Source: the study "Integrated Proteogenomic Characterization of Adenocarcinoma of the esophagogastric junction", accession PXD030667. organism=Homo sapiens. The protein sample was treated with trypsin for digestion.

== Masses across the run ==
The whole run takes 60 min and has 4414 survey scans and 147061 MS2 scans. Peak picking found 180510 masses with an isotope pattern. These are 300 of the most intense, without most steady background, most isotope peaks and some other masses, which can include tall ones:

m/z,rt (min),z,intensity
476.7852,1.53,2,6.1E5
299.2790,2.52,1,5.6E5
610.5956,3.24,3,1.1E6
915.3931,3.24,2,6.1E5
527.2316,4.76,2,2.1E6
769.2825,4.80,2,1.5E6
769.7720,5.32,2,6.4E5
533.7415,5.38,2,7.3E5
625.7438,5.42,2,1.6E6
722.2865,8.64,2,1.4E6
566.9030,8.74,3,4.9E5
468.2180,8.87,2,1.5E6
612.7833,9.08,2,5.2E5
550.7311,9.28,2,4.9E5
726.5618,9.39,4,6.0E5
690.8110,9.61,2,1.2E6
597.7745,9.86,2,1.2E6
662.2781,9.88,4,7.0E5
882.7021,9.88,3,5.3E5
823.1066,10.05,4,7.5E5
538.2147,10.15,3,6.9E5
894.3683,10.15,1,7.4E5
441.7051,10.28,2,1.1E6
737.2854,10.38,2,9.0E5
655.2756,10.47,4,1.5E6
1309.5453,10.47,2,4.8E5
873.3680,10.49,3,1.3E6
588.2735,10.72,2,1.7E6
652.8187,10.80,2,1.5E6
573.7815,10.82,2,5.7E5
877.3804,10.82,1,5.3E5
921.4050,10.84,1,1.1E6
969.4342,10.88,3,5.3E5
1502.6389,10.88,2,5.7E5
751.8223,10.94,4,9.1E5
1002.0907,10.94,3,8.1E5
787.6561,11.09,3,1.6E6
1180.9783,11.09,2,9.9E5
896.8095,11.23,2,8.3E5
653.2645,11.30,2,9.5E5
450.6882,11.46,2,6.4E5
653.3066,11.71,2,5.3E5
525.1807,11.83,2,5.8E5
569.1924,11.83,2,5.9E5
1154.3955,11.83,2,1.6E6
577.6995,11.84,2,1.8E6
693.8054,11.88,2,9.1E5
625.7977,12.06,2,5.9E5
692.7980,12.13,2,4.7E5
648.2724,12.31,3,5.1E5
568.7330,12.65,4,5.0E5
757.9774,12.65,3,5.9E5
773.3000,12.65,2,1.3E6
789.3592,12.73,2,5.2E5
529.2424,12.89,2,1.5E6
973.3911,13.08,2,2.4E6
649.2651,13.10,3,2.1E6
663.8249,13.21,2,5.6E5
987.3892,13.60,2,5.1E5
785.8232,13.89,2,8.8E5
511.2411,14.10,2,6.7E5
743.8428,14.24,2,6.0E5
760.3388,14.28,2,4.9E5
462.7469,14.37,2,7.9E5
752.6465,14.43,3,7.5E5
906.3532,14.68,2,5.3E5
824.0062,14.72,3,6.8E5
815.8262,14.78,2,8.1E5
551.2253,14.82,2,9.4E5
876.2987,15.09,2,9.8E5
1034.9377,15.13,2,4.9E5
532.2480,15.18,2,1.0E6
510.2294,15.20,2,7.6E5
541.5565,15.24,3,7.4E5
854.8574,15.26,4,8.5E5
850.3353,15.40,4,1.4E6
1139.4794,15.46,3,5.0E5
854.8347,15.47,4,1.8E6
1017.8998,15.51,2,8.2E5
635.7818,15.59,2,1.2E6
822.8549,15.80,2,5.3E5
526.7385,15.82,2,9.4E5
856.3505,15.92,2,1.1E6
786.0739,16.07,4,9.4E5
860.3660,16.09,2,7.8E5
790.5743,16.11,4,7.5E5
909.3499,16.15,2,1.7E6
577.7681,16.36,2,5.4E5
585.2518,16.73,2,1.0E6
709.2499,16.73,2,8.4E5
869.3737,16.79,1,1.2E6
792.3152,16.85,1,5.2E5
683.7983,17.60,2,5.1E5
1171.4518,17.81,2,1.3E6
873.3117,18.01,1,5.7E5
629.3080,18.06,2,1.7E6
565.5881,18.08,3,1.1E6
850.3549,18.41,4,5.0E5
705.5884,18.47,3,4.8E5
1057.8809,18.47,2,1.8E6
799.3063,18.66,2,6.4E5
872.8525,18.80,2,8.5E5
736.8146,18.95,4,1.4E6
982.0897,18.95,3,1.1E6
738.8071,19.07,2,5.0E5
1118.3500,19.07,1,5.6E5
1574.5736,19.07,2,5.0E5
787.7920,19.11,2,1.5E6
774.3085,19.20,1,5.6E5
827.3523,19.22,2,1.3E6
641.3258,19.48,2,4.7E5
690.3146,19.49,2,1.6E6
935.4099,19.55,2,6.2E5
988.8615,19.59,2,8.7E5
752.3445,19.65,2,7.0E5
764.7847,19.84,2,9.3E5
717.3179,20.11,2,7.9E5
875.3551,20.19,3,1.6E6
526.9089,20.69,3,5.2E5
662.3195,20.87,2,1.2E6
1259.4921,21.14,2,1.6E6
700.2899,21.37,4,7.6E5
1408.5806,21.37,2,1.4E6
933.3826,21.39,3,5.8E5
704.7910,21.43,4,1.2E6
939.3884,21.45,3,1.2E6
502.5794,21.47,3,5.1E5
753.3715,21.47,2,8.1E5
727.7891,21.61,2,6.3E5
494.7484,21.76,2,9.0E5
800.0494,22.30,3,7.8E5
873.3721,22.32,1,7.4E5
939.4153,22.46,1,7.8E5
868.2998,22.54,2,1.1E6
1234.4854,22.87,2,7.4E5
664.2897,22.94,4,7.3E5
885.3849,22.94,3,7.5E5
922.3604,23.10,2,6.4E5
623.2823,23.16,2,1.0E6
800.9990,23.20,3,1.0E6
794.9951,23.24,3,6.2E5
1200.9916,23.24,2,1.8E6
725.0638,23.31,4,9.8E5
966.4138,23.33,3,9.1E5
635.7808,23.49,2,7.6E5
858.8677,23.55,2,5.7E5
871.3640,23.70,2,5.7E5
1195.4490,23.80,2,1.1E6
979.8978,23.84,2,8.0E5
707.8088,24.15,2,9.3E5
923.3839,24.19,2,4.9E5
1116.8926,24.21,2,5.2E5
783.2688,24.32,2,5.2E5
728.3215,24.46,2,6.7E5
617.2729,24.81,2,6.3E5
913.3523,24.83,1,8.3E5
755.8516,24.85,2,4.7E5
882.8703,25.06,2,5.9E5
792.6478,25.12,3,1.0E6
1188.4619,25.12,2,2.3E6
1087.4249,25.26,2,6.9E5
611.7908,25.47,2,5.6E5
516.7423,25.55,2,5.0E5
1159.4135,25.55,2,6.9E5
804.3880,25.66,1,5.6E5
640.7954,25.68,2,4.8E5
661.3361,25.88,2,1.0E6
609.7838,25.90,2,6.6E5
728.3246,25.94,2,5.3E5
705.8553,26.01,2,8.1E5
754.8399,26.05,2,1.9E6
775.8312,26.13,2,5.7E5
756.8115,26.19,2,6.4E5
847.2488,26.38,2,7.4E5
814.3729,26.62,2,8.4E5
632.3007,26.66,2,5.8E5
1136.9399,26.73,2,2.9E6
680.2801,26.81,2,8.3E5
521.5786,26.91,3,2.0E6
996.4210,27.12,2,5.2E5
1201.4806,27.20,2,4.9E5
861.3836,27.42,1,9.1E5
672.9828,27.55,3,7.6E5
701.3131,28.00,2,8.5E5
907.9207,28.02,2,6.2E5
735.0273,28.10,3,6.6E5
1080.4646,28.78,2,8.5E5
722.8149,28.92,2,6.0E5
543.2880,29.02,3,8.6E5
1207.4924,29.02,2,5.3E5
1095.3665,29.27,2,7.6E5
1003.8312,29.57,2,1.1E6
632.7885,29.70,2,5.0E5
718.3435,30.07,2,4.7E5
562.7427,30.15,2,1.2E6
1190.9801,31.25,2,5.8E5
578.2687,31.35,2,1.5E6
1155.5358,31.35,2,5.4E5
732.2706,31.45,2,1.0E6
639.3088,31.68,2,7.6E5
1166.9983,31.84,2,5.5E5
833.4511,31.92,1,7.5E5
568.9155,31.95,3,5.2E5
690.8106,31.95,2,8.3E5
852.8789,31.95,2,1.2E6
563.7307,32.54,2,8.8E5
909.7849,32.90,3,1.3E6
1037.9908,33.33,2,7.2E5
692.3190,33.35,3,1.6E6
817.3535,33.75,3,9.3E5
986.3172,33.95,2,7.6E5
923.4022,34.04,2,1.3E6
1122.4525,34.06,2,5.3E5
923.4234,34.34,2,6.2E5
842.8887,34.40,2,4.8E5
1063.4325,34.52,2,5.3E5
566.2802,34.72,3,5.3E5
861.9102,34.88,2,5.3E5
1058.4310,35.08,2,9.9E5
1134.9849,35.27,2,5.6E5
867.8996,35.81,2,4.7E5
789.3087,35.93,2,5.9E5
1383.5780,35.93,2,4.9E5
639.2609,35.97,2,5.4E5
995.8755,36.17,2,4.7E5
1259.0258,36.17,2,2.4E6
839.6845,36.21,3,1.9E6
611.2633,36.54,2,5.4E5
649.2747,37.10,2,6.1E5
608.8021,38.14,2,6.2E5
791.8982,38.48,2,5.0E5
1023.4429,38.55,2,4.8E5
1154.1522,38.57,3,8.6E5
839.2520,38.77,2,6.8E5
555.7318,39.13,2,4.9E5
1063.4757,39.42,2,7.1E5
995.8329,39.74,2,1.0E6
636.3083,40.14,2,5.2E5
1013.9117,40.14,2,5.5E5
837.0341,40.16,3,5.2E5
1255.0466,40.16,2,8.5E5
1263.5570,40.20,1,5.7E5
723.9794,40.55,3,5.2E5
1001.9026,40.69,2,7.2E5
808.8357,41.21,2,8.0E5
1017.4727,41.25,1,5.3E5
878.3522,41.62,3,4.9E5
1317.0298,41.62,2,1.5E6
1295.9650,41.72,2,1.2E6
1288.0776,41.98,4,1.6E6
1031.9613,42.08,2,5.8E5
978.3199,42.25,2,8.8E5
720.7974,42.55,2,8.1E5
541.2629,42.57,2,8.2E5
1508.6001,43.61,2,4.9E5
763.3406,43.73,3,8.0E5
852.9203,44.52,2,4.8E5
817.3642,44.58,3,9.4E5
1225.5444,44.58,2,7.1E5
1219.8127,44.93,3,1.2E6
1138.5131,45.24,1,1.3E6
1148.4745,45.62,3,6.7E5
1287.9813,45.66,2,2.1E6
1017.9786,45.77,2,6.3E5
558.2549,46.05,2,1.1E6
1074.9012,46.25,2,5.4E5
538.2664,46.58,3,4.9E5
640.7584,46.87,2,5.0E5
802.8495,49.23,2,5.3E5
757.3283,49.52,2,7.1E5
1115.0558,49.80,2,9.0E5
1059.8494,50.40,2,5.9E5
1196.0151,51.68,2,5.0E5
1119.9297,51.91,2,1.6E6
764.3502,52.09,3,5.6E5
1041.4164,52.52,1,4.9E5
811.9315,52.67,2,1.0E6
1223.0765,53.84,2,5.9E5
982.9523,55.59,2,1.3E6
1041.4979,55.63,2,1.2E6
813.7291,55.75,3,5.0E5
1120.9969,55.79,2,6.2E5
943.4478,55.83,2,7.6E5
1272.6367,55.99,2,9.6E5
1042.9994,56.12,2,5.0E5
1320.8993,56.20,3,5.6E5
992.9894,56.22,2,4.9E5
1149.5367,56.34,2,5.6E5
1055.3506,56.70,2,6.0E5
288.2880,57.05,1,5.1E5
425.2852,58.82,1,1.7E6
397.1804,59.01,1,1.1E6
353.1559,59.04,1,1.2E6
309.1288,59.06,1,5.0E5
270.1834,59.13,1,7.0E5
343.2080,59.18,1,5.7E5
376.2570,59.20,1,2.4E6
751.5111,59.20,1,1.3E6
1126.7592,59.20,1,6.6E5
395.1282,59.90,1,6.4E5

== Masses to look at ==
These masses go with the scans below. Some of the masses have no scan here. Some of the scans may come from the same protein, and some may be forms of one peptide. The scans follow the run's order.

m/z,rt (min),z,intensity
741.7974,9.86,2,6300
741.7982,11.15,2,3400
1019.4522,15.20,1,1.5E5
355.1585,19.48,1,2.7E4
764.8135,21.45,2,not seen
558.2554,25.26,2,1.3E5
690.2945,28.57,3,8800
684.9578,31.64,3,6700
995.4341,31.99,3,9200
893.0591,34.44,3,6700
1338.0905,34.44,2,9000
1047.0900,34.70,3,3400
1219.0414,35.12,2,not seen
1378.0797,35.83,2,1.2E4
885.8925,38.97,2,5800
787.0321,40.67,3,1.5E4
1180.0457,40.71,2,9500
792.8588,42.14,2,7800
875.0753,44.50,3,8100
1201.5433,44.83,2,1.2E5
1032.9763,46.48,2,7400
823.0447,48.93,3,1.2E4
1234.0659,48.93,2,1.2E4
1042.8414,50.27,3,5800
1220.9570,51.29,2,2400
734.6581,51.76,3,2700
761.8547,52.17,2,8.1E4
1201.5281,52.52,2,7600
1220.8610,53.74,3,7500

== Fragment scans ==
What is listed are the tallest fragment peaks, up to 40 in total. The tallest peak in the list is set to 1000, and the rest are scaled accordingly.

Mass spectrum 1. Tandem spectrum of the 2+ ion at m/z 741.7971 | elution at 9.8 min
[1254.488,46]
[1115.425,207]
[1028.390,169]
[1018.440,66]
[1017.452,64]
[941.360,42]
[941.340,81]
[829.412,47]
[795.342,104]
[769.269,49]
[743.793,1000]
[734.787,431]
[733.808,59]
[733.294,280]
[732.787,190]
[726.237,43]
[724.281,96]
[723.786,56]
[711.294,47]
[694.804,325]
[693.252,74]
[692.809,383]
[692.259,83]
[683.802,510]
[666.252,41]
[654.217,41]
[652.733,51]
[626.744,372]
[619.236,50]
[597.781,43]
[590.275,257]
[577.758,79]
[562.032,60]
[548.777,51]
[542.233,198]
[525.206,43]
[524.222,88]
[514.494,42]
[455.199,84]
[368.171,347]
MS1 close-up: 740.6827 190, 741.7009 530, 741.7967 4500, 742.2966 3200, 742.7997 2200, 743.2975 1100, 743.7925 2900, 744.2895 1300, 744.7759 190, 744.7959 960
Best match: VMHSSPSS(ph)PSSDGK (prob. 0.60); or VMHSSPS(ph)SPSSDGK (prob. 0.30)
Matched peaks (top candidate): y6 at 590.275 | y9 at 941.360 | y10 at 1028.390 | y11 at 1115.425 | y12^2 at 626.744 | y13^2 at 692.259 | b3 at 368.171 | b4 at 455.199 | b5 at 542.233 | y11-H3PO4 at 1017.452 | y12-H3PO4^2 at 577.758 | b5-H2O at 524.222 | b8-H3PO4 at 795.342 | precursor-H3PO4^2 at 692.809 | precursor-H2O^2 at 732.787 | precursor-NH3^2 at 733.294

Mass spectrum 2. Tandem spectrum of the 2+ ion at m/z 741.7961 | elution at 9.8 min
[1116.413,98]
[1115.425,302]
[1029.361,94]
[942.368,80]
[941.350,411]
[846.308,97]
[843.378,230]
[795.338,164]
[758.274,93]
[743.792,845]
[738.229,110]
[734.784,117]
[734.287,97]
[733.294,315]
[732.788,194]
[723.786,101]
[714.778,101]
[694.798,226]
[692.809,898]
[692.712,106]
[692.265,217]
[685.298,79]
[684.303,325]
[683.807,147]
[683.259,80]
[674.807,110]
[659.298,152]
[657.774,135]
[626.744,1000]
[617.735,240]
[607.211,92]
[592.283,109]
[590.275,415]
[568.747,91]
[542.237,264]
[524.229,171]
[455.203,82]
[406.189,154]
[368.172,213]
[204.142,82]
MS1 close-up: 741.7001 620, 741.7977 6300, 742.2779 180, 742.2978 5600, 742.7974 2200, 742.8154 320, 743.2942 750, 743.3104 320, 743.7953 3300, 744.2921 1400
Best match: VMHSSPSS(ph)PSSDGK (prob. 0.95)
Matched peaks: y4 at 406.189 | y6 at 590.275 | y9 at 941.350 | y11 at 1115.425 | y12^2 at 626.744 | y13^2 at 692.265 | b3 at 368.172 | b4 at 455.203 | b5 at 542.237 | y7-H3PO4 at 659.298 | y9-H3PO4 at 843.378 | y12-H2O^2 at 617.735 | y13-H2O^2 at 683.259 | b5-H2O at 524.229 | b8-H3PO4 at 795.338 | precursor-H3PO4^2 at 692.809 | precursor-H2O^2 at 732.788 | precursor-NH3^2 at 733.294

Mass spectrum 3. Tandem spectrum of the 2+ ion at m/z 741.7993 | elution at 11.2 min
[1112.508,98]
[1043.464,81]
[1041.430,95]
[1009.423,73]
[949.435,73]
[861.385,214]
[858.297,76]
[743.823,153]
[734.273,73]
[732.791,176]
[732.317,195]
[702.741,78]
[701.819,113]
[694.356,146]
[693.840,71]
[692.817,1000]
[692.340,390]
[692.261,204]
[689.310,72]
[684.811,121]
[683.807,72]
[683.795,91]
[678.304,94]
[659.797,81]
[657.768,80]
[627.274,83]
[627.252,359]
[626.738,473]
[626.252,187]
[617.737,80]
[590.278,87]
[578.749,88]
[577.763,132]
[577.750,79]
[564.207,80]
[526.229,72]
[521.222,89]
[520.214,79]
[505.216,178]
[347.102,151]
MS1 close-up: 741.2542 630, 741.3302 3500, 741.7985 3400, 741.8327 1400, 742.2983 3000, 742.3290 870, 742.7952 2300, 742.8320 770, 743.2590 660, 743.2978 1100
The same precursor as scan 2. A modification may sit on another residue here, which would move the fragments between the two sites. Shared peaks include that scan's y6, y12^2 and y13^2.
Best match: VMHS(ph)SPSSPSSDGK (prob. 0.55); or VMHSS(ph)PSSPSSDGK (prob. 0.35)
Matched peaks (top candidate): y6 at 590.278 | y9 at 861.385 | y12^2 at 626.738 | y13^2 at 692.261 | y12-H3PO4^2 at 577.763 | y12-H2O^2 at 617.737 | precursor-H3PO4^2 at 692.817 | precursor-H2O^2 at 732.791

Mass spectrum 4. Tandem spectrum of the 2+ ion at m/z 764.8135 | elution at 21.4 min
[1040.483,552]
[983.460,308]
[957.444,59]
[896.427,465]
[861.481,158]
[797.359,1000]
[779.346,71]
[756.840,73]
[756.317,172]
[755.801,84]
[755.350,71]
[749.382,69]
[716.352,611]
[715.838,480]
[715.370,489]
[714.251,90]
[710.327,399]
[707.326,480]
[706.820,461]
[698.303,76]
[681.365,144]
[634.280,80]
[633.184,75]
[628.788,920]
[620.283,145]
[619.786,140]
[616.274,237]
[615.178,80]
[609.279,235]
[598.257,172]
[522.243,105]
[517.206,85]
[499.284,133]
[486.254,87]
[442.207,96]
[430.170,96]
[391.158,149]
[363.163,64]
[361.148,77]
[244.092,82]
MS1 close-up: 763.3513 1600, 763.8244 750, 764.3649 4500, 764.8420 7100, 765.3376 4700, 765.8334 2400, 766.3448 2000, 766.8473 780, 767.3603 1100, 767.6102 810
Best match: SSS(ph)FGSVSTSSNSSK (prob. 0.80); or SS(ph)SFGSVSTSSNSSK (prob. 0.15); or S(ph)SSFGSVSTSSNSSK (prob. 0.05)
Matched peaks (top candidate): y5 at 522.243 | y6 at 609.279 | y7 at 710.327 | y8 at 797.359 | y9 at 896.427 | y10 at 983.460 | y11 at 1040.483 | b6 at 633.184 | y8-H2O at 779.346 | y13-H3PO4^2 at 628.788 | b3-H3PO4 at 244.092 | b4-H3PO4 at 391.158 | b6-H2O at 615.178 | b7-H3PO4 at 634.280 | b7-H2O at 714.251 | precursor-H2O^2 at 755.801

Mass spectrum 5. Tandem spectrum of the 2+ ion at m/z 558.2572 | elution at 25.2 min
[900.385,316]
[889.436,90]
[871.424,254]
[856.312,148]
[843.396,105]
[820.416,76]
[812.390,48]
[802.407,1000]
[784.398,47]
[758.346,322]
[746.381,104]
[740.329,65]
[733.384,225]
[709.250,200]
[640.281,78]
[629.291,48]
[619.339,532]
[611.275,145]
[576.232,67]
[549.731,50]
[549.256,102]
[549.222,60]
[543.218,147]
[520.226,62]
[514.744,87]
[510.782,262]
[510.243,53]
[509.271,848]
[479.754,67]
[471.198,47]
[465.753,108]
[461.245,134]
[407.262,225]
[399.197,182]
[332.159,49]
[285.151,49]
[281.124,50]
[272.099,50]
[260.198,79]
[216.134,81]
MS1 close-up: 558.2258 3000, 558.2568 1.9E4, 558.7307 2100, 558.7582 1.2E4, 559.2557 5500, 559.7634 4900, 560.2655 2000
Best match: SKS(ph)NPDFLK (prob. 0.99)
Matched peaks: y2 at 260.198 | y3 at 407.262 | y5 at 619.339 | y6 at 733.384 | y7 at 900.385 | y8^2 at 514.744 | b2 at 216.134 | b6 at 709.250 | b7 at 856.312 | y7-H3PO4 at 802.407 | y8-H3PO4^2 at 465.753 | b3-H3PO4 at 285.151 | b4-H3PO4 at 399.197 | b6-H3PO4 at 611.275 | b7-H3PO4 at 758.346 | b8-H3PO4 at 871.424 | precursor-H3PO4^2 at 509.271 | precursor-H2O^2 at 549.256

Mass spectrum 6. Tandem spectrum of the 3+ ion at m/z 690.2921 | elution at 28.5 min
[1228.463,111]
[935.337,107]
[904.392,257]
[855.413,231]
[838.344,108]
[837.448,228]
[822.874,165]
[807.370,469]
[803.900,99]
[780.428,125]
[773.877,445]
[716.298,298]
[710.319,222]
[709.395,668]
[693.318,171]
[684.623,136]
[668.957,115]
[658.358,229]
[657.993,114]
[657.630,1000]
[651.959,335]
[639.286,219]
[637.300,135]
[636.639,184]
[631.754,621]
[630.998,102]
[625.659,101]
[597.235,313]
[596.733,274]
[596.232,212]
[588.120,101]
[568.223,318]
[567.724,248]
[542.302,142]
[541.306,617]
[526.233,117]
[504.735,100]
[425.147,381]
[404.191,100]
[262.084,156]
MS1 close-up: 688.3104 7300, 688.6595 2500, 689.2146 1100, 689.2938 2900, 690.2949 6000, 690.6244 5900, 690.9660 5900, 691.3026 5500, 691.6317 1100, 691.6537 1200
Best match: M(ox)NYMQNHQAGAPAPS(ph)LSR (prob. 0.55); or M(ox)NYMQNHQAGAPAPSLS(ph)R (prob. 0.45)
Matched peaks (top candidate): y5 at 639.286 | y6 at 710.319 | y7 at 807.370 | y7^2 at 404.191 | y13^2 at 693.318 | y15^2 at 822.874 | y16^2 at 904.392 | b2 at 262.084 | b3 at 425.147 | b7 at 935.337 | b9^2 at 567.724 | b10^2 at 596.232 | b11^2 at 631.754 | y5-H3PO4 at 541.306 | y7-H3PO4 at 709.395 | y8-H3PO4 at 780.428 | y9-H3PO4 at 837.448 | y15-H3PO4^2 at 773.877 | y16-H3PO4^2 at 855.413 | precursor-H3PO4^3 at 657.630 | precursor-CH4SO^3 at 668.957 | precursor-NH3^3 at 684.623 | b9^2 iso1 at 568.223 | b10^2 iso1 at 596.733 | b10^2 iso2 at 597.235

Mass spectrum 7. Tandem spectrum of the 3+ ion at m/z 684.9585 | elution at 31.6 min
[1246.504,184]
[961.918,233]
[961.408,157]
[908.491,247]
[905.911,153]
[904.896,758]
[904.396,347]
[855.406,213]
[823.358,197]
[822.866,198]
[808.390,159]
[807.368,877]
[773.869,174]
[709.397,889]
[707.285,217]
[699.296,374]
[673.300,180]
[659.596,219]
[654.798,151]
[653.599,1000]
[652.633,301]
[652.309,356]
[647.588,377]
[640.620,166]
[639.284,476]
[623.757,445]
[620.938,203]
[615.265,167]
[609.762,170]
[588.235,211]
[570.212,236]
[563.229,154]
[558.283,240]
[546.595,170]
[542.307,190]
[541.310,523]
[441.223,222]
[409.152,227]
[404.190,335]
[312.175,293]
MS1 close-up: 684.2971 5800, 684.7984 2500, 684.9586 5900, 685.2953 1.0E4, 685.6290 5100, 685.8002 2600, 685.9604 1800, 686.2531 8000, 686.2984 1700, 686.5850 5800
Best match: MNYMQNHQAGAPAPSLS(ph)R (prob. 0.50); or MNYMQNHQAGAPAPS(ph)LSR (prob. 0.40)
Matched peaks (top candidate): y5 at 639.284 | y7 at 807.368 | y7^2 at 404.190 | y15^2 at 822.866 | y16^2 at 904.396 | y17^2 at 961.408 | b3 at 409.152 | b10^2 at 588.235 | b11 at 1246.504 | b11^2 at 623.757 | y5-H3PO4 at 541.310 | y7-H3PO4 at 709.397 | y10-H3PO4 at 908.491 | y15-H3PO4^2 at 773.869 | y16-H3PO4^2 at 855.406 | b13-NH3^2 at 699.296 | precursor-H3PO4^3 at 652.309 | y17^2 iso1 at 961.918

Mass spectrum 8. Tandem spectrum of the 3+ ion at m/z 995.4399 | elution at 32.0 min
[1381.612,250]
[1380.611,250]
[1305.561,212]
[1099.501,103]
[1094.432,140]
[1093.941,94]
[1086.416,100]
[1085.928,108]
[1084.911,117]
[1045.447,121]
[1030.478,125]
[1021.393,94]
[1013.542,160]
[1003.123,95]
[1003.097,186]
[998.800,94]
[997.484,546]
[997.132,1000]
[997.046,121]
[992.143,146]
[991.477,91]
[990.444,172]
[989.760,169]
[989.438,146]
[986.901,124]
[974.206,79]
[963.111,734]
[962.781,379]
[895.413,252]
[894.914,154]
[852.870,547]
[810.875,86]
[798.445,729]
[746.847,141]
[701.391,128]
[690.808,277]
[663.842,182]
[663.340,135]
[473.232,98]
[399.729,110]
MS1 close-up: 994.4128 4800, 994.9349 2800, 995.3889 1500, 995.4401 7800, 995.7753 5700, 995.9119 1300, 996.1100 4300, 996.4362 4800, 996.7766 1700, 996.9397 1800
Best match: TKDQPDGSSLS(ph)PAQS(ph)PSQSQPPAASSLR (prob. 0.45); or TKDQPDGSS(ph)LSPAQS(ph)PSQSQPPAASSLR (prob. 0.15); or TKDQPDGS(ph)SLSPAQS(ph)PSQSQPPAASSLR (prob. 0.15); or TKDQPDGSSLS(ph)PAQSPS(ph)QSQPPAASSLR (prob. 0.05); or another sequence or form (prob. 0.20)
Matched peaks (top candidate): y7 at 701.391 | y8 at 798.445 | y8^2 at 399.729 | y10 at 1013.542 | y13^2 at 663.340 | y14^2 at 746.847 | y15^2 at 810.875 | y17^2 at 894.914 | b4 at 473.232 | b20^2 at 1093.941 | b25^2 at 1305.561 | b19-NH3^2 at 1021.393 | b20-H2O^2 at 1084.911 | precursor-H3PO4^3 at 962.781 | precursor-H2O^3 at 989.438 | precursor-NH3^3 at 989.760 | y13^2 iso1 at 663.842 | y17^2 iso1 at 895.413 | precursor-H3PO4^3 iso1 at 963.111

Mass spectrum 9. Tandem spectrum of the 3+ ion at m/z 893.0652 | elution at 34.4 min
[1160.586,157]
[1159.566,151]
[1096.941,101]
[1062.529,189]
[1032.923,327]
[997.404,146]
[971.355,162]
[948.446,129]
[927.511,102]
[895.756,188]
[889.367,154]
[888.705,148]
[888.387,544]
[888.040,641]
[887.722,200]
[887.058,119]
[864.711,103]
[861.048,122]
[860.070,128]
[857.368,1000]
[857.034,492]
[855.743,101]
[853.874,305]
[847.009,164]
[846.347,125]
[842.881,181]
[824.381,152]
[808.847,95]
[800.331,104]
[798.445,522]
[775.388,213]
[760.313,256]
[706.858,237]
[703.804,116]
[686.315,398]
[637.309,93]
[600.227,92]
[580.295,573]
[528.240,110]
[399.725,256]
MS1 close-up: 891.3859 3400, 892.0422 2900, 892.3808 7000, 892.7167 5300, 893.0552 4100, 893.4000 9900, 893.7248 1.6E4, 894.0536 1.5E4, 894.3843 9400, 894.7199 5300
Best match: DQPDGSSLS(ph)PAQSPSQSQPPAASSLR isolated at M+2 (prob. 0.20); or DQPDGSSLSPAQSPSQS(ph)QPPAASSLR isolated at M+2 (prob. 0.05); or DQPDGSSLSPAQS(ph)PSQSQPPAASSLR isolated at M+2 (prob. 0.05); or another sequence or form (prob. 0.70)
Matched peaks (top candidate): y8 at 798.445 | y8^2 at 399.725 | y14^2 at 706.858 | b6 at 600.227 | b8 at 800.331

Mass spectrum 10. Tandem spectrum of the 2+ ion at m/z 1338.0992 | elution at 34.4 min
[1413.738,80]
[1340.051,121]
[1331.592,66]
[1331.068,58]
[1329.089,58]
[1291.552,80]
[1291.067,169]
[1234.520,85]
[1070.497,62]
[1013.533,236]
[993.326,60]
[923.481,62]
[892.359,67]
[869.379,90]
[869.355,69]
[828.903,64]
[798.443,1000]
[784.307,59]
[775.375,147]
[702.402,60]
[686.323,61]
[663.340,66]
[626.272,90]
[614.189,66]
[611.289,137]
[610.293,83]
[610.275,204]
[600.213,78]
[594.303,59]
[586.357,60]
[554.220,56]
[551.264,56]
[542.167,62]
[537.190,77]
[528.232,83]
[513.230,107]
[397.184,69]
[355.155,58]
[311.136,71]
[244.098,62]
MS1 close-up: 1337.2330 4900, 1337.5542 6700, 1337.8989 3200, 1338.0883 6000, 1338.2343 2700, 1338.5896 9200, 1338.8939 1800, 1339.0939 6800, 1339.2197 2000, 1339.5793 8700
Best match: DQPDGSSLSPAQS(ph)PSQSQPPAASSLR (prob. 0.30); or DQPDGSSLS(ph)PAQSPSQSQPPAASSLR (prob. 0.20); or another sequence or form (prob. 0.50)
Matched peaks (top candidate): y8 at 798.443 | y10 at 1013.533 | y13^2 at 663.340 | b2 at 244.098 | b9-H2O at 869.355 | precursor-H2O^2 at 1329.089

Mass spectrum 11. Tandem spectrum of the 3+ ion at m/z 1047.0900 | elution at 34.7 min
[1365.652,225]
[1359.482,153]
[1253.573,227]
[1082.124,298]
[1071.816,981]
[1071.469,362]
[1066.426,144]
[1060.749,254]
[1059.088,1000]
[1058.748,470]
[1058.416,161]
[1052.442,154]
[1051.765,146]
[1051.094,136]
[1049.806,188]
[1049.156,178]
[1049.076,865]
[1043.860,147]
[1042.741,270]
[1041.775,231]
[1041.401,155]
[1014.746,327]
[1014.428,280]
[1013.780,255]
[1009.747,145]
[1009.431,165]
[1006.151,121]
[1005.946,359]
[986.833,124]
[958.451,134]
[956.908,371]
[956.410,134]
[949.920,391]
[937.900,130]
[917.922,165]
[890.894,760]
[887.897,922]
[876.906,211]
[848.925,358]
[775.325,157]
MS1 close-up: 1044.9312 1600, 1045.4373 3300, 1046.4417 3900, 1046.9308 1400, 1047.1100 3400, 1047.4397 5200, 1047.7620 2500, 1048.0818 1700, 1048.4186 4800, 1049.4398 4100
Best match: NTSS(ph)DNSDVEVMPAQS(ph)PREDEESSIQK (prob. 0.10); or NTS(ph)SDNSDVEVMPAQS(ph)PREDEESSIQK (prob. 0.05); or NTSSDNS(ph)DVEVMPAQS(ph)PREDEESSIQK (prob. 0.05); or NTSS(ph)DNSDVEVMPAQSPREDEES(ph)SIQK (prob. 0.05); or another sequence or form (prob. 0.75)
Matched peaks (top candidate): y15^2 at 890.894 | y16^2 at 956.410 | y17^2 at 1005.946 | b12 at 1359.482 | precursor-H3PO4^3 at 1014.428 | precursor-NH3^3 at 1041.401

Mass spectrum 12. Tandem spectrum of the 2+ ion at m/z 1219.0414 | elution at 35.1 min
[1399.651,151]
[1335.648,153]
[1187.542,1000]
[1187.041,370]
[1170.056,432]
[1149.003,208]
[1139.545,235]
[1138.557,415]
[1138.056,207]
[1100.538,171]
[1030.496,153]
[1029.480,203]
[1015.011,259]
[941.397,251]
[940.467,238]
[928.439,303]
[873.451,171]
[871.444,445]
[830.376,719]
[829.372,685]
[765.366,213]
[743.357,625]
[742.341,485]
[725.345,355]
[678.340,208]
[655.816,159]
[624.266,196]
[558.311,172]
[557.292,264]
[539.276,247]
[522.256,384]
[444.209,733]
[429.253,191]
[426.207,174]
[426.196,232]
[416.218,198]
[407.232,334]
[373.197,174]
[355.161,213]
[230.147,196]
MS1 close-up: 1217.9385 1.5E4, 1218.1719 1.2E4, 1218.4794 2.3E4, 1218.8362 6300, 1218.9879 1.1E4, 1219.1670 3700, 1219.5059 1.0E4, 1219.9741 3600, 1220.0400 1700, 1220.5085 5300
Best match: AATEALGEKS(ph)PDSATVSGYDIM(ox)K (prob. 0.99)
Matched peaks: y3 at 407.232 | y4 at 522.256 | y6 at 742.341 | y7 at 829.372 | y8 at 928.439 | y9 at 1029.480 | y10 at 1100.538 | y11 at 1187.542 | y13 at 1399.651 | b5 at 444.209 | b6 at 557.292 | b8 at 743.357 | b9 at 871.444 | y2-CH4SO at 230.147 | y6-CH4SO at 678.340 | b4-H2O at 355.161 | b5-H2O at 426.196 | b6-H2O at 539.276 | b8-H2O at 725.345 | b10-H3PO4 at 940.467 | b14-H3PO4^2 at 655.816 | precursor-H3PO4^2 at 1170.056 | precursor-CH4SO^2 at 1187.041 | y7 iso1 at 830.376

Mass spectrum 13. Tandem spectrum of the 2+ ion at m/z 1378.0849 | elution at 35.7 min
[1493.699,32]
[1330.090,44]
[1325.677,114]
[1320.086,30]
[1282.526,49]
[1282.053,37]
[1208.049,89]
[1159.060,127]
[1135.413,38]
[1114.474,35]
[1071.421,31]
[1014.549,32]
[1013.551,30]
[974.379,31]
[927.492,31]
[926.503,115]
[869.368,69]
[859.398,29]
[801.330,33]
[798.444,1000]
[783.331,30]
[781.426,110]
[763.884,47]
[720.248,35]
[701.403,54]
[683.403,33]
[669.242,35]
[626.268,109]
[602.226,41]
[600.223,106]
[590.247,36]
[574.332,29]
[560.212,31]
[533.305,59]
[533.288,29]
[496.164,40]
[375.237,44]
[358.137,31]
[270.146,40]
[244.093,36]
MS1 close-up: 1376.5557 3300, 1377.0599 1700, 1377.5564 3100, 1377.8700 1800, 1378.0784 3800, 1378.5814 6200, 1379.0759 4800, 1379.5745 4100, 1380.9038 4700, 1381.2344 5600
Best match: DQPDGSSLS(ph)PAQS(ph)PSQSQPPAASSLR (prob. 0.70); or DQPDGSS(ph)LSPAQS(ph)PSQSQPPAASSLR (prob. 0.15); or another sequence or form (prob. 0.15)
Matched peaks (top candidate): y3 at 375.237 | y5 at 533.305 | y7 at 701.403 | y8 at 798.444 | y9 at 926.503 | y10 at 1013.551 | y13 at 1325.677 | b2 at 244.093 | b6 at 600.223 | b11 at 1135.413 | y8-NH3 at 781.426 | b5-NH3 at 496.164 | b7-H2O at 669.242 | b9-H3PO4 at 869.368 | y10 iso1 at 1014.549

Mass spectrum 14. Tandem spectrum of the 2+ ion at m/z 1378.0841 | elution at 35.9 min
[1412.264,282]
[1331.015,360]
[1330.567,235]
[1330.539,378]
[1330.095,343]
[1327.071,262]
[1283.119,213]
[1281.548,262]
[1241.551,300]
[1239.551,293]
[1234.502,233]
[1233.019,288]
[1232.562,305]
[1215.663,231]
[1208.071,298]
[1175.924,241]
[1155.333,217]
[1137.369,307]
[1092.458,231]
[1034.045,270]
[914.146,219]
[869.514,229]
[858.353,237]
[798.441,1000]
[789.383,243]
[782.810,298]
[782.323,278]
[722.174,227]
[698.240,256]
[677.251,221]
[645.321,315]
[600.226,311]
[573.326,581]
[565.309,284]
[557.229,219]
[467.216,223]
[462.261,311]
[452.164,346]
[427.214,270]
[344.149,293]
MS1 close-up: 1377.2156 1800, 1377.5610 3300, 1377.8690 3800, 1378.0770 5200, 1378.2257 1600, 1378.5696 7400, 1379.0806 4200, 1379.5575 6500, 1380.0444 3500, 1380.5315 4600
Best match: DQPDGSSLSPAQS(ph)PSQS(ph)QPPAASSLR (prob. 0.20); or DQPDGSSLS(ph)PAQSPSQS(ph)QPPAASSLR (prob. 0.10); or DQPDGSSLSPAQS(ph)PS(ph)QSQPPAASSLR (prob. 0.05); or DQPDGSSLS(ph)PAQS(ph)PSQSQPPAASSLR (prob. 0.05); or another sequence or form (prob. 0.60)
Matched peaks (top candidate): y4 at 462.261 | y8 at 798.441 | b6 at 600.226 | b8-H2O at 782.323

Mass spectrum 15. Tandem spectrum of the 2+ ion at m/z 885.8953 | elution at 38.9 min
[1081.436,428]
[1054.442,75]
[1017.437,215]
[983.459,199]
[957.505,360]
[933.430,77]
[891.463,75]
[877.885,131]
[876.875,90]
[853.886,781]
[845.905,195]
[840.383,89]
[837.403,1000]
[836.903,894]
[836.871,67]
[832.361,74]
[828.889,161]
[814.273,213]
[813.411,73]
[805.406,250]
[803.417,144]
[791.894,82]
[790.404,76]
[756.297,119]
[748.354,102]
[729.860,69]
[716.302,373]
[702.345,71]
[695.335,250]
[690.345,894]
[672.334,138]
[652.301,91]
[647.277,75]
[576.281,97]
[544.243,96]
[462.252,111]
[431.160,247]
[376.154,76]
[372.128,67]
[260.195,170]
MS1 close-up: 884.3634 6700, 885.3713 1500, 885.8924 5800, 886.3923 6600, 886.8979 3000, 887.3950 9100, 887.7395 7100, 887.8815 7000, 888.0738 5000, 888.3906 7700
Best match: M(ox)EVDRS(ph)PGLPMSDLK (prob. 0.99)
Matched peaks: y2 at 260.195 | y4 at 462.252 | y6 at 690.345 | y7 at 803.417 | y9 at 957.505 | b3 at 376.154 | b5 at 647.277 | b6 at 814.273 | b9 at 1081.436 | b13^2 at 756.297 | y6-H2O at 672.334 | b6-H3PO4 at 716.302 | b9-H3PO4 at 983.459 | b9-CH4SO at 1017.437 | precursor-H3PO4^2 at 836.903 | precursor-CH4SO^2 at 853.886 | precursor-H2O^2 at 876.875 | int. PMSD at 431.160 | int. PMSDL at 544.243 | precursor-H3PO4^2 iso1 at 837.403

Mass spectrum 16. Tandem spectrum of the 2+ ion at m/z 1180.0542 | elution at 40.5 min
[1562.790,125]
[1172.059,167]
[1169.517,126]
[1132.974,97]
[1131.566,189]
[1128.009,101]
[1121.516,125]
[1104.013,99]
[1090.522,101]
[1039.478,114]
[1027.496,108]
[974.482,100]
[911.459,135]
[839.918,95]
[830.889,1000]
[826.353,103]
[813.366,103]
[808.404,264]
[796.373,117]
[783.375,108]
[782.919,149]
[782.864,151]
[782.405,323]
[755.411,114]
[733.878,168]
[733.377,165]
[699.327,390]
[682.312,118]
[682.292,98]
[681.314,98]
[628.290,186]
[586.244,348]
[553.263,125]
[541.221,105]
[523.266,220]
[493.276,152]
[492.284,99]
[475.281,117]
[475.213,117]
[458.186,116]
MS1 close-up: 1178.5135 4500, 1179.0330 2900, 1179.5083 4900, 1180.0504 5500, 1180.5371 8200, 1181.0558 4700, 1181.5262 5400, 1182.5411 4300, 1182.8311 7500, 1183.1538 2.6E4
Best match: AEEQQLPPPLSPPS(ph)PSTPNHR (prob. 0.85); or another sequence or form (prob. 0.15)
Matched peaks: y4 at 523.266 | y7 at 808.404 | y10 at 1169.517 | y15^2 at 830.889 | b4 at 458.186 | b5 at 586.244 | b6 at 699.327 | b7 at 796.373 | y9-H3PO4 at 974.482 | y14-H3PO4^2 at 733.377 | y15-H3PO4 at 1562.790 | b6-H2O at 681.314 | b6-NH3 at 682.312 | y14-H3PO4^2 iso1 at 733.878

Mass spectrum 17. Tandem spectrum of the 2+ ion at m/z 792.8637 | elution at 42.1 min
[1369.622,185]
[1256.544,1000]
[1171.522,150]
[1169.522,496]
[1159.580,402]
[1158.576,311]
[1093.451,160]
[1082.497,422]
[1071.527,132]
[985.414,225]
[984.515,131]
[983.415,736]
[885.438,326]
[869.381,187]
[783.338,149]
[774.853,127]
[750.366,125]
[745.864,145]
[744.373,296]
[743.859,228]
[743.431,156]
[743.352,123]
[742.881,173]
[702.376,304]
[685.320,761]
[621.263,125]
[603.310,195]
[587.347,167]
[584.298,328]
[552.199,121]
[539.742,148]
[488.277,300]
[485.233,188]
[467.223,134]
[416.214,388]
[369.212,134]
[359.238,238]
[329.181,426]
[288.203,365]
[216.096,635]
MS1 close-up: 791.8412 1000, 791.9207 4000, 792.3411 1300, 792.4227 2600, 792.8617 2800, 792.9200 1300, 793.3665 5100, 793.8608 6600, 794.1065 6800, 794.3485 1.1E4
Best match: SQISSVNS(ph)DVEALR (prob. 0.99)
Matched peaks: y2 at 288.203 | y3 at 359.238 | y4 at 488.277 | y5 at 587.347 | y6 at 702.376 | y7 at 869.381 | y8 at 983.415 | y9 at 1082.497 | y10 at 1169.522 | y11 at 1256.544 | y12 at 1369.622 | y12^2 at 685.320 | b2 at 216.096 | b3 at 329.181 | b4 at 416.214 | y8-H3PO4 at 885.438 | y9-H3PO4 at 984.515 | y10-H3PO4 at 1071.527 | y11-H3PO4 at 1158.576 | b5-H2O at 485.233 | b6-H2O at 584.298 | y11-H3PO4 iso1 at 1159.580

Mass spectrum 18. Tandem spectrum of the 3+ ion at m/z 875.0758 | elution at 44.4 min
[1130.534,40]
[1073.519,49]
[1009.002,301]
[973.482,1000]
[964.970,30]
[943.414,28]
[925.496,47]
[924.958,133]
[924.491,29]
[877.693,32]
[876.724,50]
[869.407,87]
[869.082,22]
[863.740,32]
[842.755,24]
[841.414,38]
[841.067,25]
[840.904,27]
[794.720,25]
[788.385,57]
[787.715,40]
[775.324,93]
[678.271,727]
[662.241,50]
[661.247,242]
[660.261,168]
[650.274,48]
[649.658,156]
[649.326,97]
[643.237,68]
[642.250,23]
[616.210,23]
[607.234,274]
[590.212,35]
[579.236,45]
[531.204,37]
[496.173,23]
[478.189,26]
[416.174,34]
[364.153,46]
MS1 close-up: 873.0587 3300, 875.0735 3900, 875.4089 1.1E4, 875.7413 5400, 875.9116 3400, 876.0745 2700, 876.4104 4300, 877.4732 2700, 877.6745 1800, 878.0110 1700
Best match: DFTNEAPPAPLPDASASPLS(ph)PHRR (prob. 0.55); or DFTNEAPPAPLPDASAS(ph)PLSPHRR (prob. 0.30); or DFTNEAPPAPLPDAS(ph)ASPLSPHRR (prob. 0.05)
Matched peaks (top candidate): y15^2 at 840.904 | y17^2 at 924.958 | y18^2 at 973.482 | y19^2 at 1009.002 | y20^2 at 1073.519 | y21^2 at 1130.534 | y22^3 at 787.715 | b3 at 364.153 | b4 at 478.189 | b5 at 607.234 | b6 at 678.271 | b7 at 775.324 | b9 at 943.414 | y18-H3PO4^2 at 924.491 | y18-NH3^2 at 964.970 | b5-NH3 at 590.212 | b6-H2O at 660.261 | b6-NH3 at 661.247 | a5 at 579.236 | a6 at 650.274 | precursor-H2O^3 at 869.082 | precursor-NH3^3 at 869.407 | int. TNEA at 416.174

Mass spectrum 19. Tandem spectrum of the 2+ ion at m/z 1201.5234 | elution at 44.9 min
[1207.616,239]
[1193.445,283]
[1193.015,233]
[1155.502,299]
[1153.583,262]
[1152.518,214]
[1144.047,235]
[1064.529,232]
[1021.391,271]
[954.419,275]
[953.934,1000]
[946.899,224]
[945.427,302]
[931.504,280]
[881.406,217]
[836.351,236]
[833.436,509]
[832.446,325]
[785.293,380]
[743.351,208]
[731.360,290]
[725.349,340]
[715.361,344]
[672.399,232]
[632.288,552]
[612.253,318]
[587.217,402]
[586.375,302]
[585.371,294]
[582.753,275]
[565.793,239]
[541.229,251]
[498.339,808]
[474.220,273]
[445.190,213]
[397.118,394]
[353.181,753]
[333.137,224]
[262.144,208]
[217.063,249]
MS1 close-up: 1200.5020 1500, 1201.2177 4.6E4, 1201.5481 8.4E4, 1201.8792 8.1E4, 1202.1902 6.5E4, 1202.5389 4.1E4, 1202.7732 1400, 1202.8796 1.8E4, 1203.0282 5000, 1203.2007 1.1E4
Best match: QTS(ph)VPDQMDNTSSVC(cam)SSPLIR (prob. 0.45); or QTSVPDQMDNTSS(ph)VC(cam)SSPLIR (prob. 0.20); or QTSVPDQMDNTS(ph)SVC(cam)SSPLIR (prob. 0.10); or QT(ph)SVPDQMDNTSSVC(cam)SSPLIR (prob. 0.10); or another sequence or form (prob. 0.15)
Matched peaks (top candidate): y4 at 498.339 | y5 at 585.371 | y6 at 672.399 | y7 at 832.446 | y8 at 931.504 | y17^2 at 953.934 | b3 at 397.118 | y17-NH3^2 at 945.427 | precursor-H3PO4^2 at 1152.518 | precursor-NH3^2 at 1193.015

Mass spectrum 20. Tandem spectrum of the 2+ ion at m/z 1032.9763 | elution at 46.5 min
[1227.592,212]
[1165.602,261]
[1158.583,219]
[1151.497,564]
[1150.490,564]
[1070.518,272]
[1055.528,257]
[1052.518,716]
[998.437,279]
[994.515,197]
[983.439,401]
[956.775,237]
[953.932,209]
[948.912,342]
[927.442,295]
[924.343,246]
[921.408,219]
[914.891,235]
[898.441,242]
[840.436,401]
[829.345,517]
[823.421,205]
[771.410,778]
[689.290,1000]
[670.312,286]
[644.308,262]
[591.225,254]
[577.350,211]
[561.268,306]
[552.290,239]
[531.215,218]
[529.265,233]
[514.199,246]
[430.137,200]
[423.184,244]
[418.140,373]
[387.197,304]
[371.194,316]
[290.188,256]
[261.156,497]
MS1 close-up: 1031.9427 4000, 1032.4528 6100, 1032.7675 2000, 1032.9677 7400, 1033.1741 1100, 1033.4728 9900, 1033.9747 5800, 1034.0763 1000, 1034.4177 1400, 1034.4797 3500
Best match: ASIQEC(cam)ILPDS(ph)PLYHNK (prob. 0.99)
Matched peaks: y2 at 261.156 | y4 at 561.268 | y6 at 771.410 | y9 at 1150.490 | y15^2 at 953.932 | b5 at 529.265 | b6 at 689.290 | y7-H3PO4 at 840.436 | y9-H3PO4 at 1052.518 | y10-H3PO4 at 1165.602 | b8-NH3 at 898.441 | b9-H2O at 994.515 | int. IQE at 371.194 | int. QEC(cam) at 418.140 | y9 iso1 at 1151.497

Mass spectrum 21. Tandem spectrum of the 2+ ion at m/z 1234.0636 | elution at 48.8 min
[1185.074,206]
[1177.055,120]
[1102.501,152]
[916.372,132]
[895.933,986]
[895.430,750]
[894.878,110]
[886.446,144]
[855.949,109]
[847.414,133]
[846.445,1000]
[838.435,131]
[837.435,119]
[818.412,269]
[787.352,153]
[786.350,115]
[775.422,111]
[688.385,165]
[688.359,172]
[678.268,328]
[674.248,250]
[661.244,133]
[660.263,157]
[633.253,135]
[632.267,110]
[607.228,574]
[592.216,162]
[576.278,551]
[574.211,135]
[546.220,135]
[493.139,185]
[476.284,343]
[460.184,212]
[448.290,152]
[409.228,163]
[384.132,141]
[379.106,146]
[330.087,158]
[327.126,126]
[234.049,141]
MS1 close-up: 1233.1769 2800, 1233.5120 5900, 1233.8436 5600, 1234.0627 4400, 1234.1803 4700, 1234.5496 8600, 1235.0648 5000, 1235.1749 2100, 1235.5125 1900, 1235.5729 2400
Best match: DFTNEAPPAPLPDASASPLS(ph)PHR (prob. 0.90)
Matched peaks: y3 at 409.228 | y10 at 1102.501 | y17^2 at 895.430 | b5 at 607.228 | b6 at 678.268 | y6-H3PO4 at 688.385 | y7-H3PO4 at 775.422 | y8-H3PO4 at 846.445 | b4-H2O at 460.184 | b6-H2O at 660.263 | b6-NH3 at 661.244 | precursor-H3PO4^2 at 1185.074 | int. PPAPL at 476.284 | y17^2 iso1 at 895.933

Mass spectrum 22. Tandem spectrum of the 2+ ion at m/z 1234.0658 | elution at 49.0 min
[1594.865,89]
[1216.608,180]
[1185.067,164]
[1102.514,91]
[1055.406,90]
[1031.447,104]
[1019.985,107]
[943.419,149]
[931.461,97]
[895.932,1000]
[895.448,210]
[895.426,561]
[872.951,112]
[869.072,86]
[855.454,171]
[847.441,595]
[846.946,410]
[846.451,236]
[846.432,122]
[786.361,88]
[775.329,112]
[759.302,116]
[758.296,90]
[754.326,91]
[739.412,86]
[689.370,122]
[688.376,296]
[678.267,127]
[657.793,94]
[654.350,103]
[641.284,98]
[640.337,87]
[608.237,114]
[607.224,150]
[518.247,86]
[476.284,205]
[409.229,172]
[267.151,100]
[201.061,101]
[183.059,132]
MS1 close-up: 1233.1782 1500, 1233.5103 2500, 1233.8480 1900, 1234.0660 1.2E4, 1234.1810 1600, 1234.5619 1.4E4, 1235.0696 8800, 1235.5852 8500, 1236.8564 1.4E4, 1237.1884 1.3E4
Same precursor as scan 21 and at about the same time. The peaks in common include scan 21's b5, b6, y3, y10 and y17^2.
Best match: DFTNEAPPAPLPDASASPLS(ph)PHR (prob. 0.90)
Matched peaks: y3 at 409.229 | y6 at 786.361 | y9 at 1031.447 | y10 at 1102.514 | y12^2 at 657.793 | y17^2 at 895.426 | b5 at 607.224 | b6 at 678.267 | b7 at 775.329 | b9 at 943.419 | y6-H3PO4 at 688.376 | y8-H3PO4 at 846.451 | y12-H3PO4 at 1216.608 | y16-H3PO4 at 1594.865 | b7-NH3 at 758.296 | precursor-H3PO4^2 at 1185.067 | int. PPAPL at 476.284 | y17^2 iso1 at 895.932

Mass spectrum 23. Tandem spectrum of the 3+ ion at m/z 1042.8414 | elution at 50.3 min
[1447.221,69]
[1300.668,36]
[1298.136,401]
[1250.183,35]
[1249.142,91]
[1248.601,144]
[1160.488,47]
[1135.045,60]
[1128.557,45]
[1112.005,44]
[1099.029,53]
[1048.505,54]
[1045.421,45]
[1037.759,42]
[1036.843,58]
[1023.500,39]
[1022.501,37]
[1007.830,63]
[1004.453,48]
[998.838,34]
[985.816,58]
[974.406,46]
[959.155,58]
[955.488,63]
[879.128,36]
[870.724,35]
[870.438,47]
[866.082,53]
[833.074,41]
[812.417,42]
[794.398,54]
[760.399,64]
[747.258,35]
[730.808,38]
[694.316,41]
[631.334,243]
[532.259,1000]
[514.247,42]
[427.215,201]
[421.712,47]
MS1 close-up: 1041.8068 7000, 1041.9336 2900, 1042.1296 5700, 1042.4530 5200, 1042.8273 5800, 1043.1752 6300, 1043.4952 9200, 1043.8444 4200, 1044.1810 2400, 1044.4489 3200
Best match: TASPLPLRPDAPVEKS(ph)PEETATQVPSLES (prob. 0.40); or TAS(ph)PLPLRPDAPVEKSPEETATQVPSLES (prob. 0.15); or another sequence or form (prob. 0.45)
Matched peaks (top candidate): y5 at 532.259 | y6 at 631.334 | y18^2 at 1004.453 | b16^2 at 870.438 | b23^2 at 1248.601 | b24^2 at 1298.136 | y5-H2O at 514.247 | y20-H3PO4^2 at 1048.505 | b24-H3PO4^2 at 1249.142 | precursor-H2O^3 at 1036.843 | int. PSLE at 427.215

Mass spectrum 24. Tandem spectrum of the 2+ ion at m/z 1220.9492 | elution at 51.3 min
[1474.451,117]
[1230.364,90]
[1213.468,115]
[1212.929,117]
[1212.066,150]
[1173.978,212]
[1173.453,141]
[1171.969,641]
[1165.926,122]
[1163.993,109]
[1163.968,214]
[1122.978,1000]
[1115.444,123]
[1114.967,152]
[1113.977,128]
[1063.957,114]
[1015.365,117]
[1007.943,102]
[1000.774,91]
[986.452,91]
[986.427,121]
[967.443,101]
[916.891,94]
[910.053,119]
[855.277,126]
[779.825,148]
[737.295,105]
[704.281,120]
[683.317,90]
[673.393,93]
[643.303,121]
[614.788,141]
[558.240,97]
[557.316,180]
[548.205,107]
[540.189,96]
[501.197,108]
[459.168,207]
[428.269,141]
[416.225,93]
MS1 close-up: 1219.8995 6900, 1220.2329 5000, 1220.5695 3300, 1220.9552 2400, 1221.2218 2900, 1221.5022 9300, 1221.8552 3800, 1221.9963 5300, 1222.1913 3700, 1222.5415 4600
Best match: DDDLVEFS(ph)DLES(ph)EDDERPR (prob. 0.60); or another sequence or form (prob. 0.40)
Matched peaks: y3 at 428.269 | y4 at 557.316 | b4 at 459.168 | b5 at 558.240 | precursor-H3PO4^2 at 1171.969

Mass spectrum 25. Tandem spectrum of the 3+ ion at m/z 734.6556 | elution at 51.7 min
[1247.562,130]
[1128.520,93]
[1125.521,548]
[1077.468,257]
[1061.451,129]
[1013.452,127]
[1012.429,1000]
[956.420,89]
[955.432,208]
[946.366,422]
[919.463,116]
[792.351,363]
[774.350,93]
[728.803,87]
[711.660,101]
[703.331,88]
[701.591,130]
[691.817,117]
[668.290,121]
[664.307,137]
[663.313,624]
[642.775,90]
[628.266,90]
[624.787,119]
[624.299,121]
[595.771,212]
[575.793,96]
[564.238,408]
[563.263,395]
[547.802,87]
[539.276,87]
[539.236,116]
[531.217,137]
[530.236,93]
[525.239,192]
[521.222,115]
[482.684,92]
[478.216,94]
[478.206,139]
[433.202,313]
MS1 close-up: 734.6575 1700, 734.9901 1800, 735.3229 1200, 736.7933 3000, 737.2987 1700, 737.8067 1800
Best match: EDRPST(ph)PTILGYEVMEER (prob. 0.50); or EDRPS(ph)TPTILGYEVMEER (prob. 0.45)
Matched peaks (top candidate): y3 at 433.202 | y4 at 564.238 | y5 at 663.313 | y6 at 792.351 | y7 at 955.432 | y7^2 at 478.216 | y8 at 1012.429 | y9 at 1125.521 | y9^2 at 563.263 | b8^2 at 482.684 | b9 at 1077.468 | b9^2 at 539.236 | b10^2 at 595.771 | b11 at 1247.562 | b11^2 at 624.299 | y6-H2O at 774.350 | b6-H3PO4 at 668.290 | b8-H2O at 946.366 | b9-H2O^2 at 530.236

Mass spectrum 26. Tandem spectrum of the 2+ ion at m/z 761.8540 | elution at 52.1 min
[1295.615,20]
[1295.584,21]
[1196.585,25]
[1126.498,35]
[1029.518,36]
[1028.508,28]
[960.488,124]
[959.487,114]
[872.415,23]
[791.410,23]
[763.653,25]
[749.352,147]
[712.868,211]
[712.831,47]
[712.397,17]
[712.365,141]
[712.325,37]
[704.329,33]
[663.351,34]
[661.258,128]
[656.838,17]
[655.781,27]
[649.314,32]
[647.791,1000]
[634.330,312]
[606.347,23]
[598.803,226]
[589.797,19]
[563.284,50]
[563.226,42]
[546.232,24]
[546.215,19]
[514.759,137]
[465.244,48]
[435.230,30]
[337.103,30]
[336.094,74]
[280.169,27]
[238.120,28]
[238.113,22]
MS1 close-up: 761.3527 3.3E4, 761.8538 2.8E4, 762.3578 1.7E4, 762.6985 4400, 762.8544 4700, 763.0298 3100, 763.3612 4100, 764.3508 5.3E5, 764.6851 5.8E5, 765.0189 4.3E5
Best match: not identified

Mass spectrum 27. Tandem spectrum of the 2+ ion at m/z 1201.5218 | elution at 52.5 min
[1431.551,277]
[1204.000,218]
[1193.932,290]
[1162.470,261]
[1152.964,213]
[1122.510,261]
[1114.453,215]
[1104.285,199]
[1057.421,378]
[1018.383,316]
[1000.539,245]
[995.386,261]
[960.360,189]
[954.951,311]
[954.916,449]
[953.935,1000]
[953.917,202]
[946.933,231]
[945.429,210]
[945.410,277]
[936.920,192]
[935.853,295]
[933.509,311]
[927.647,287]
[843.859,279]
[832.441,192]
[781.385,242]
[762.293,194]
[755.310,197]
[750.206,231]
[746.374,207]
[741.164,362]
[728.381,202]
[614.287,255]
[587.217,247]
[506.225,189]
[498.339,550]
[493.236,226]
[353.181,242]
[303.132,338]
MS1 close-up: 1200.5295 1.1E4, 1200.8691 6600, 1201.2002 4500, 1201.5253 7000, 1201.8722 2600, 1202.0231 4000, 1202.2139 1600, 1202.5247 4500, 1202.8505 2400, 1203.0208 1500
Best match: QTS(ph)VPDQMDNTSSVC(cam)SSPLIR (prob. 0.20); or QTSVPDQMDNTSSVC(cam)SS(ph)PLIR (prob. 0.15); or QTSVPDQMDNTSS(ph)VC(cam)SSPLIR (prob. 0.10); or QT(ph)SVPDQMDNTSSVC(cam)SSPLIR (prob. 0.05); or another sequence or form (prob. 0.50)
Matched peaks (top candidate): y4 at 498.339 | y7 at 832.441 | y17^2 at 953.935 | y9-H2O at 1000.539 | y17-NH3^2 at 945.429

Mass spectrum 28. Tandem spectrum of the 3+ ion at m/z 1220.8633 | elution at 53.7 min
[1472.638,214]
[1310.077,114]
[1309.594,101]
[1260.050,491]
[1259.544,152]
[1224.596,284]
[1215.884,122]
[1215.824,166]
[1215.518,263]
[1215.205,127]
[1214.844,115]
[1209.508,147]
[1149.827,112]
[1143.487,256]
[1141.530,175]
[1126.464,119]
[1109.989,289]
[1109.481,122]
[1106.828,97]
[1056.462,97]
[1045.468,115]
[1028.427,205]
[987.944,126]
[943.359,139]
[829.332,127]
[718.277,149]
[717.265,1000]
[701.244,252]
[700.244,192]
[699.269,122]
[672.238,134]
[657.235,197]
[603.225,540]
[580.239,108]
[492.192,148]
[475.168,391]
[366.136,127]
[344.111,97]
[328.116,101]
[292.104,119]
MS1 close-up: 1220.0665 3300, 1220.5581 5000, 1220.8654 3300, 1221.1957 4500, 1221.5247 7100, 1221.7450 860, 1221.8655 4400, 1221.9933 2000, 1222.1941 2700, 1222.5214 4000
Best match: DTEEQNPETVNWEDRPST(ph)PTILGYEVM(ox)EER (prob. 0.45); or DTEEQNPETVNWEDRPS(ph)TPTILGYEVM(ox)EER (prob. 0.25); or DTEEQNPETVNWEDRPSTPT(ph)ILGYEVM(ox)EER (prob. 0.15)
Matched peaks (top candidate): y4 at 580.239 | y8 at 1028.427 | y9 at 1141.530 | y18^2 at 1109.481 | y20^2 at 1259.544 | y24^2 at 1472.638 | b4 at 475.168 | b5 at 603.225 | b6 at 717.265 | b8 at 943.359 | b10 at 1143.487 | b3-H2O at 328.116 | b6-H2O at 699.269 | b6-NH3 at 700.244 | b10-NH3 at 1126.464 | precursor-H2O^3 at 1214.844 | precursor-NH3^3 at 1215.205 | y18^2 iso1 at 1109.989

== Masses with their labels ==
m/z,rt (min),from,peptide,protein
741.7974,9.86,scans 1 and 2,VMHSSPSS(ph)PSSDGK,OSBP2
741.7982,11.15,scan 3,VMHS(ph)SPSSPSSDGK (site uncertain),OSBP2
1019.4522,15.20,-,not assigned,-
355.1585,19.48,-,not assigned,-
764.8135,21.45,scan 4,SSS(ph)FGSVSTSSNSSK (site uncertain),SNX16
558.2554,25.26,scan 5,SKS(ph)NPDFLK,MPRIP
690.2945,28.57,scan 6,M(ox)NYMQNHQAGAPAPS(ph)LSR (site uncertain),CHD8
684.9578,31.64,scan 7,MNYMQNHQAGAPAPSLS(ph)R (site uncertain),CHD8
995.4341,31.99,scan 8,TKDQPDGSSLS(ph)PAQS(ph)PSQSQPPAASSLR (only a guess),"MPRIP, if the peptide is right"
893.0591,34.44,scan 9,DQPDGSSLS(ph)PAQSPSQSQPPAASSLR isolated at M+2 (only a guess),"MPRIP, if the peptide is right"
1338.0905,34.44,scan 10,DQPDGSSLSPAQS(ph)PSQSQPPAASSLR (only a guess),"MPRIP, if the peptide is right"
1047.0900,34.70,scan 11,NTSS(ph)DNSDVEVMPAQS(ph)PREDEESSIQK (only a guess),"CHD8, if the peptide is right"
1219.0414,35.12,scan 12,AATEALGEKS(ph)PDSATVSGYDIM(ox)K,MPRIP
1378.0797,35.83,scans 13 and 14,DQPDGSSLS(ph)PAQS(ph)PSQSQPPAASSLR (site uncertain),MPRIP
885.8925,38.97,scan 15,M(ox)EVDRS(ph)PGLPMSDLK,MPRIP
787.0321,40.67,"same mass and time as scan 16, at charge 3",AEEQQLPPPLSPPS(ph)PSTPNHR,MPRIP
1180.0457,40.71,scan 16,AEEQQLPPPLSPPS(ph)PSTPNHR,MPRIP
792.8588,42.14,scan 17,SQISSVNS(ph)DVEALR,MPRIP
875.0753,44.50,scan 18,DFTNEAPPAPLPDASASPLS(ph)PHRR (site uncertain),MPRIP
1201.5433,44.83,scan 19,QTS(ph)VPDQMDNTSSVC(cam)SSPLIR (site uncertain),SNX16
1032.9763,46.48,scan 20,ASIQEC(cam)ILPDS(ph)PLYHNK,SMPD4
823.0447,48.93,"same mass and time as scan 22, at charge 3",DFTNEAPPAPLPDASASPLS(ph)PHR,MPRIP
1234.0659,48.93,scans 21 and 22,DFTNEAPPAPLPDASASPLS(ph)PHR,MPRIP
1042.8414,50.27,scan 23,TASPLPLRPDAPVEKS(ph)PEETATQVPSLES (only a guess),"CHD8, if the peptide is right"
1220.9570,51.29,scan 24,DDDLVEFS(ph)DLES(ph)EDDERPR (uncertain),"CHD8, if the peptide is right"
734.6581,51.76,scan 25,EDRPST(ph)PTILGYEVMEER (site uncertain),SNX16
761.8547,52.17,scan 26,not assigned,-
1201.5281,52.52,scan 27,QTS(ph)VPDQMDNTSSVC(cam)SSPLIR (only a guess),"SNX16, if the peptide is right"
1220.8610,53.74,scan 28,DTEEQNPETVNWEDRPST(ph)PTILGYEVM(ox)EER (site uncertain),SNX16

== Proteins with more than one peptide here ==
- Scans 4, 19, 25 and 28: 4 peptides of Sorting nexin-16 (SNX16, P57768). These scans cover residues 27-41, 54-74 and 92-121 of its 344 residues. Scan 27 may belong here too.
- Scans 5, 12, 13, 15, 16, 17, 18, 21 and 22: 8 peptides of Myosin phosphatase Rho-interacting protein (MPRIP, Q6WCQ1). These scans cover residues 212-237, 279-299, 346-369, 614-628, 793-806 and 968-999 of its 1025 residues. Scans 8, 9, 10 and 14 may belong here too.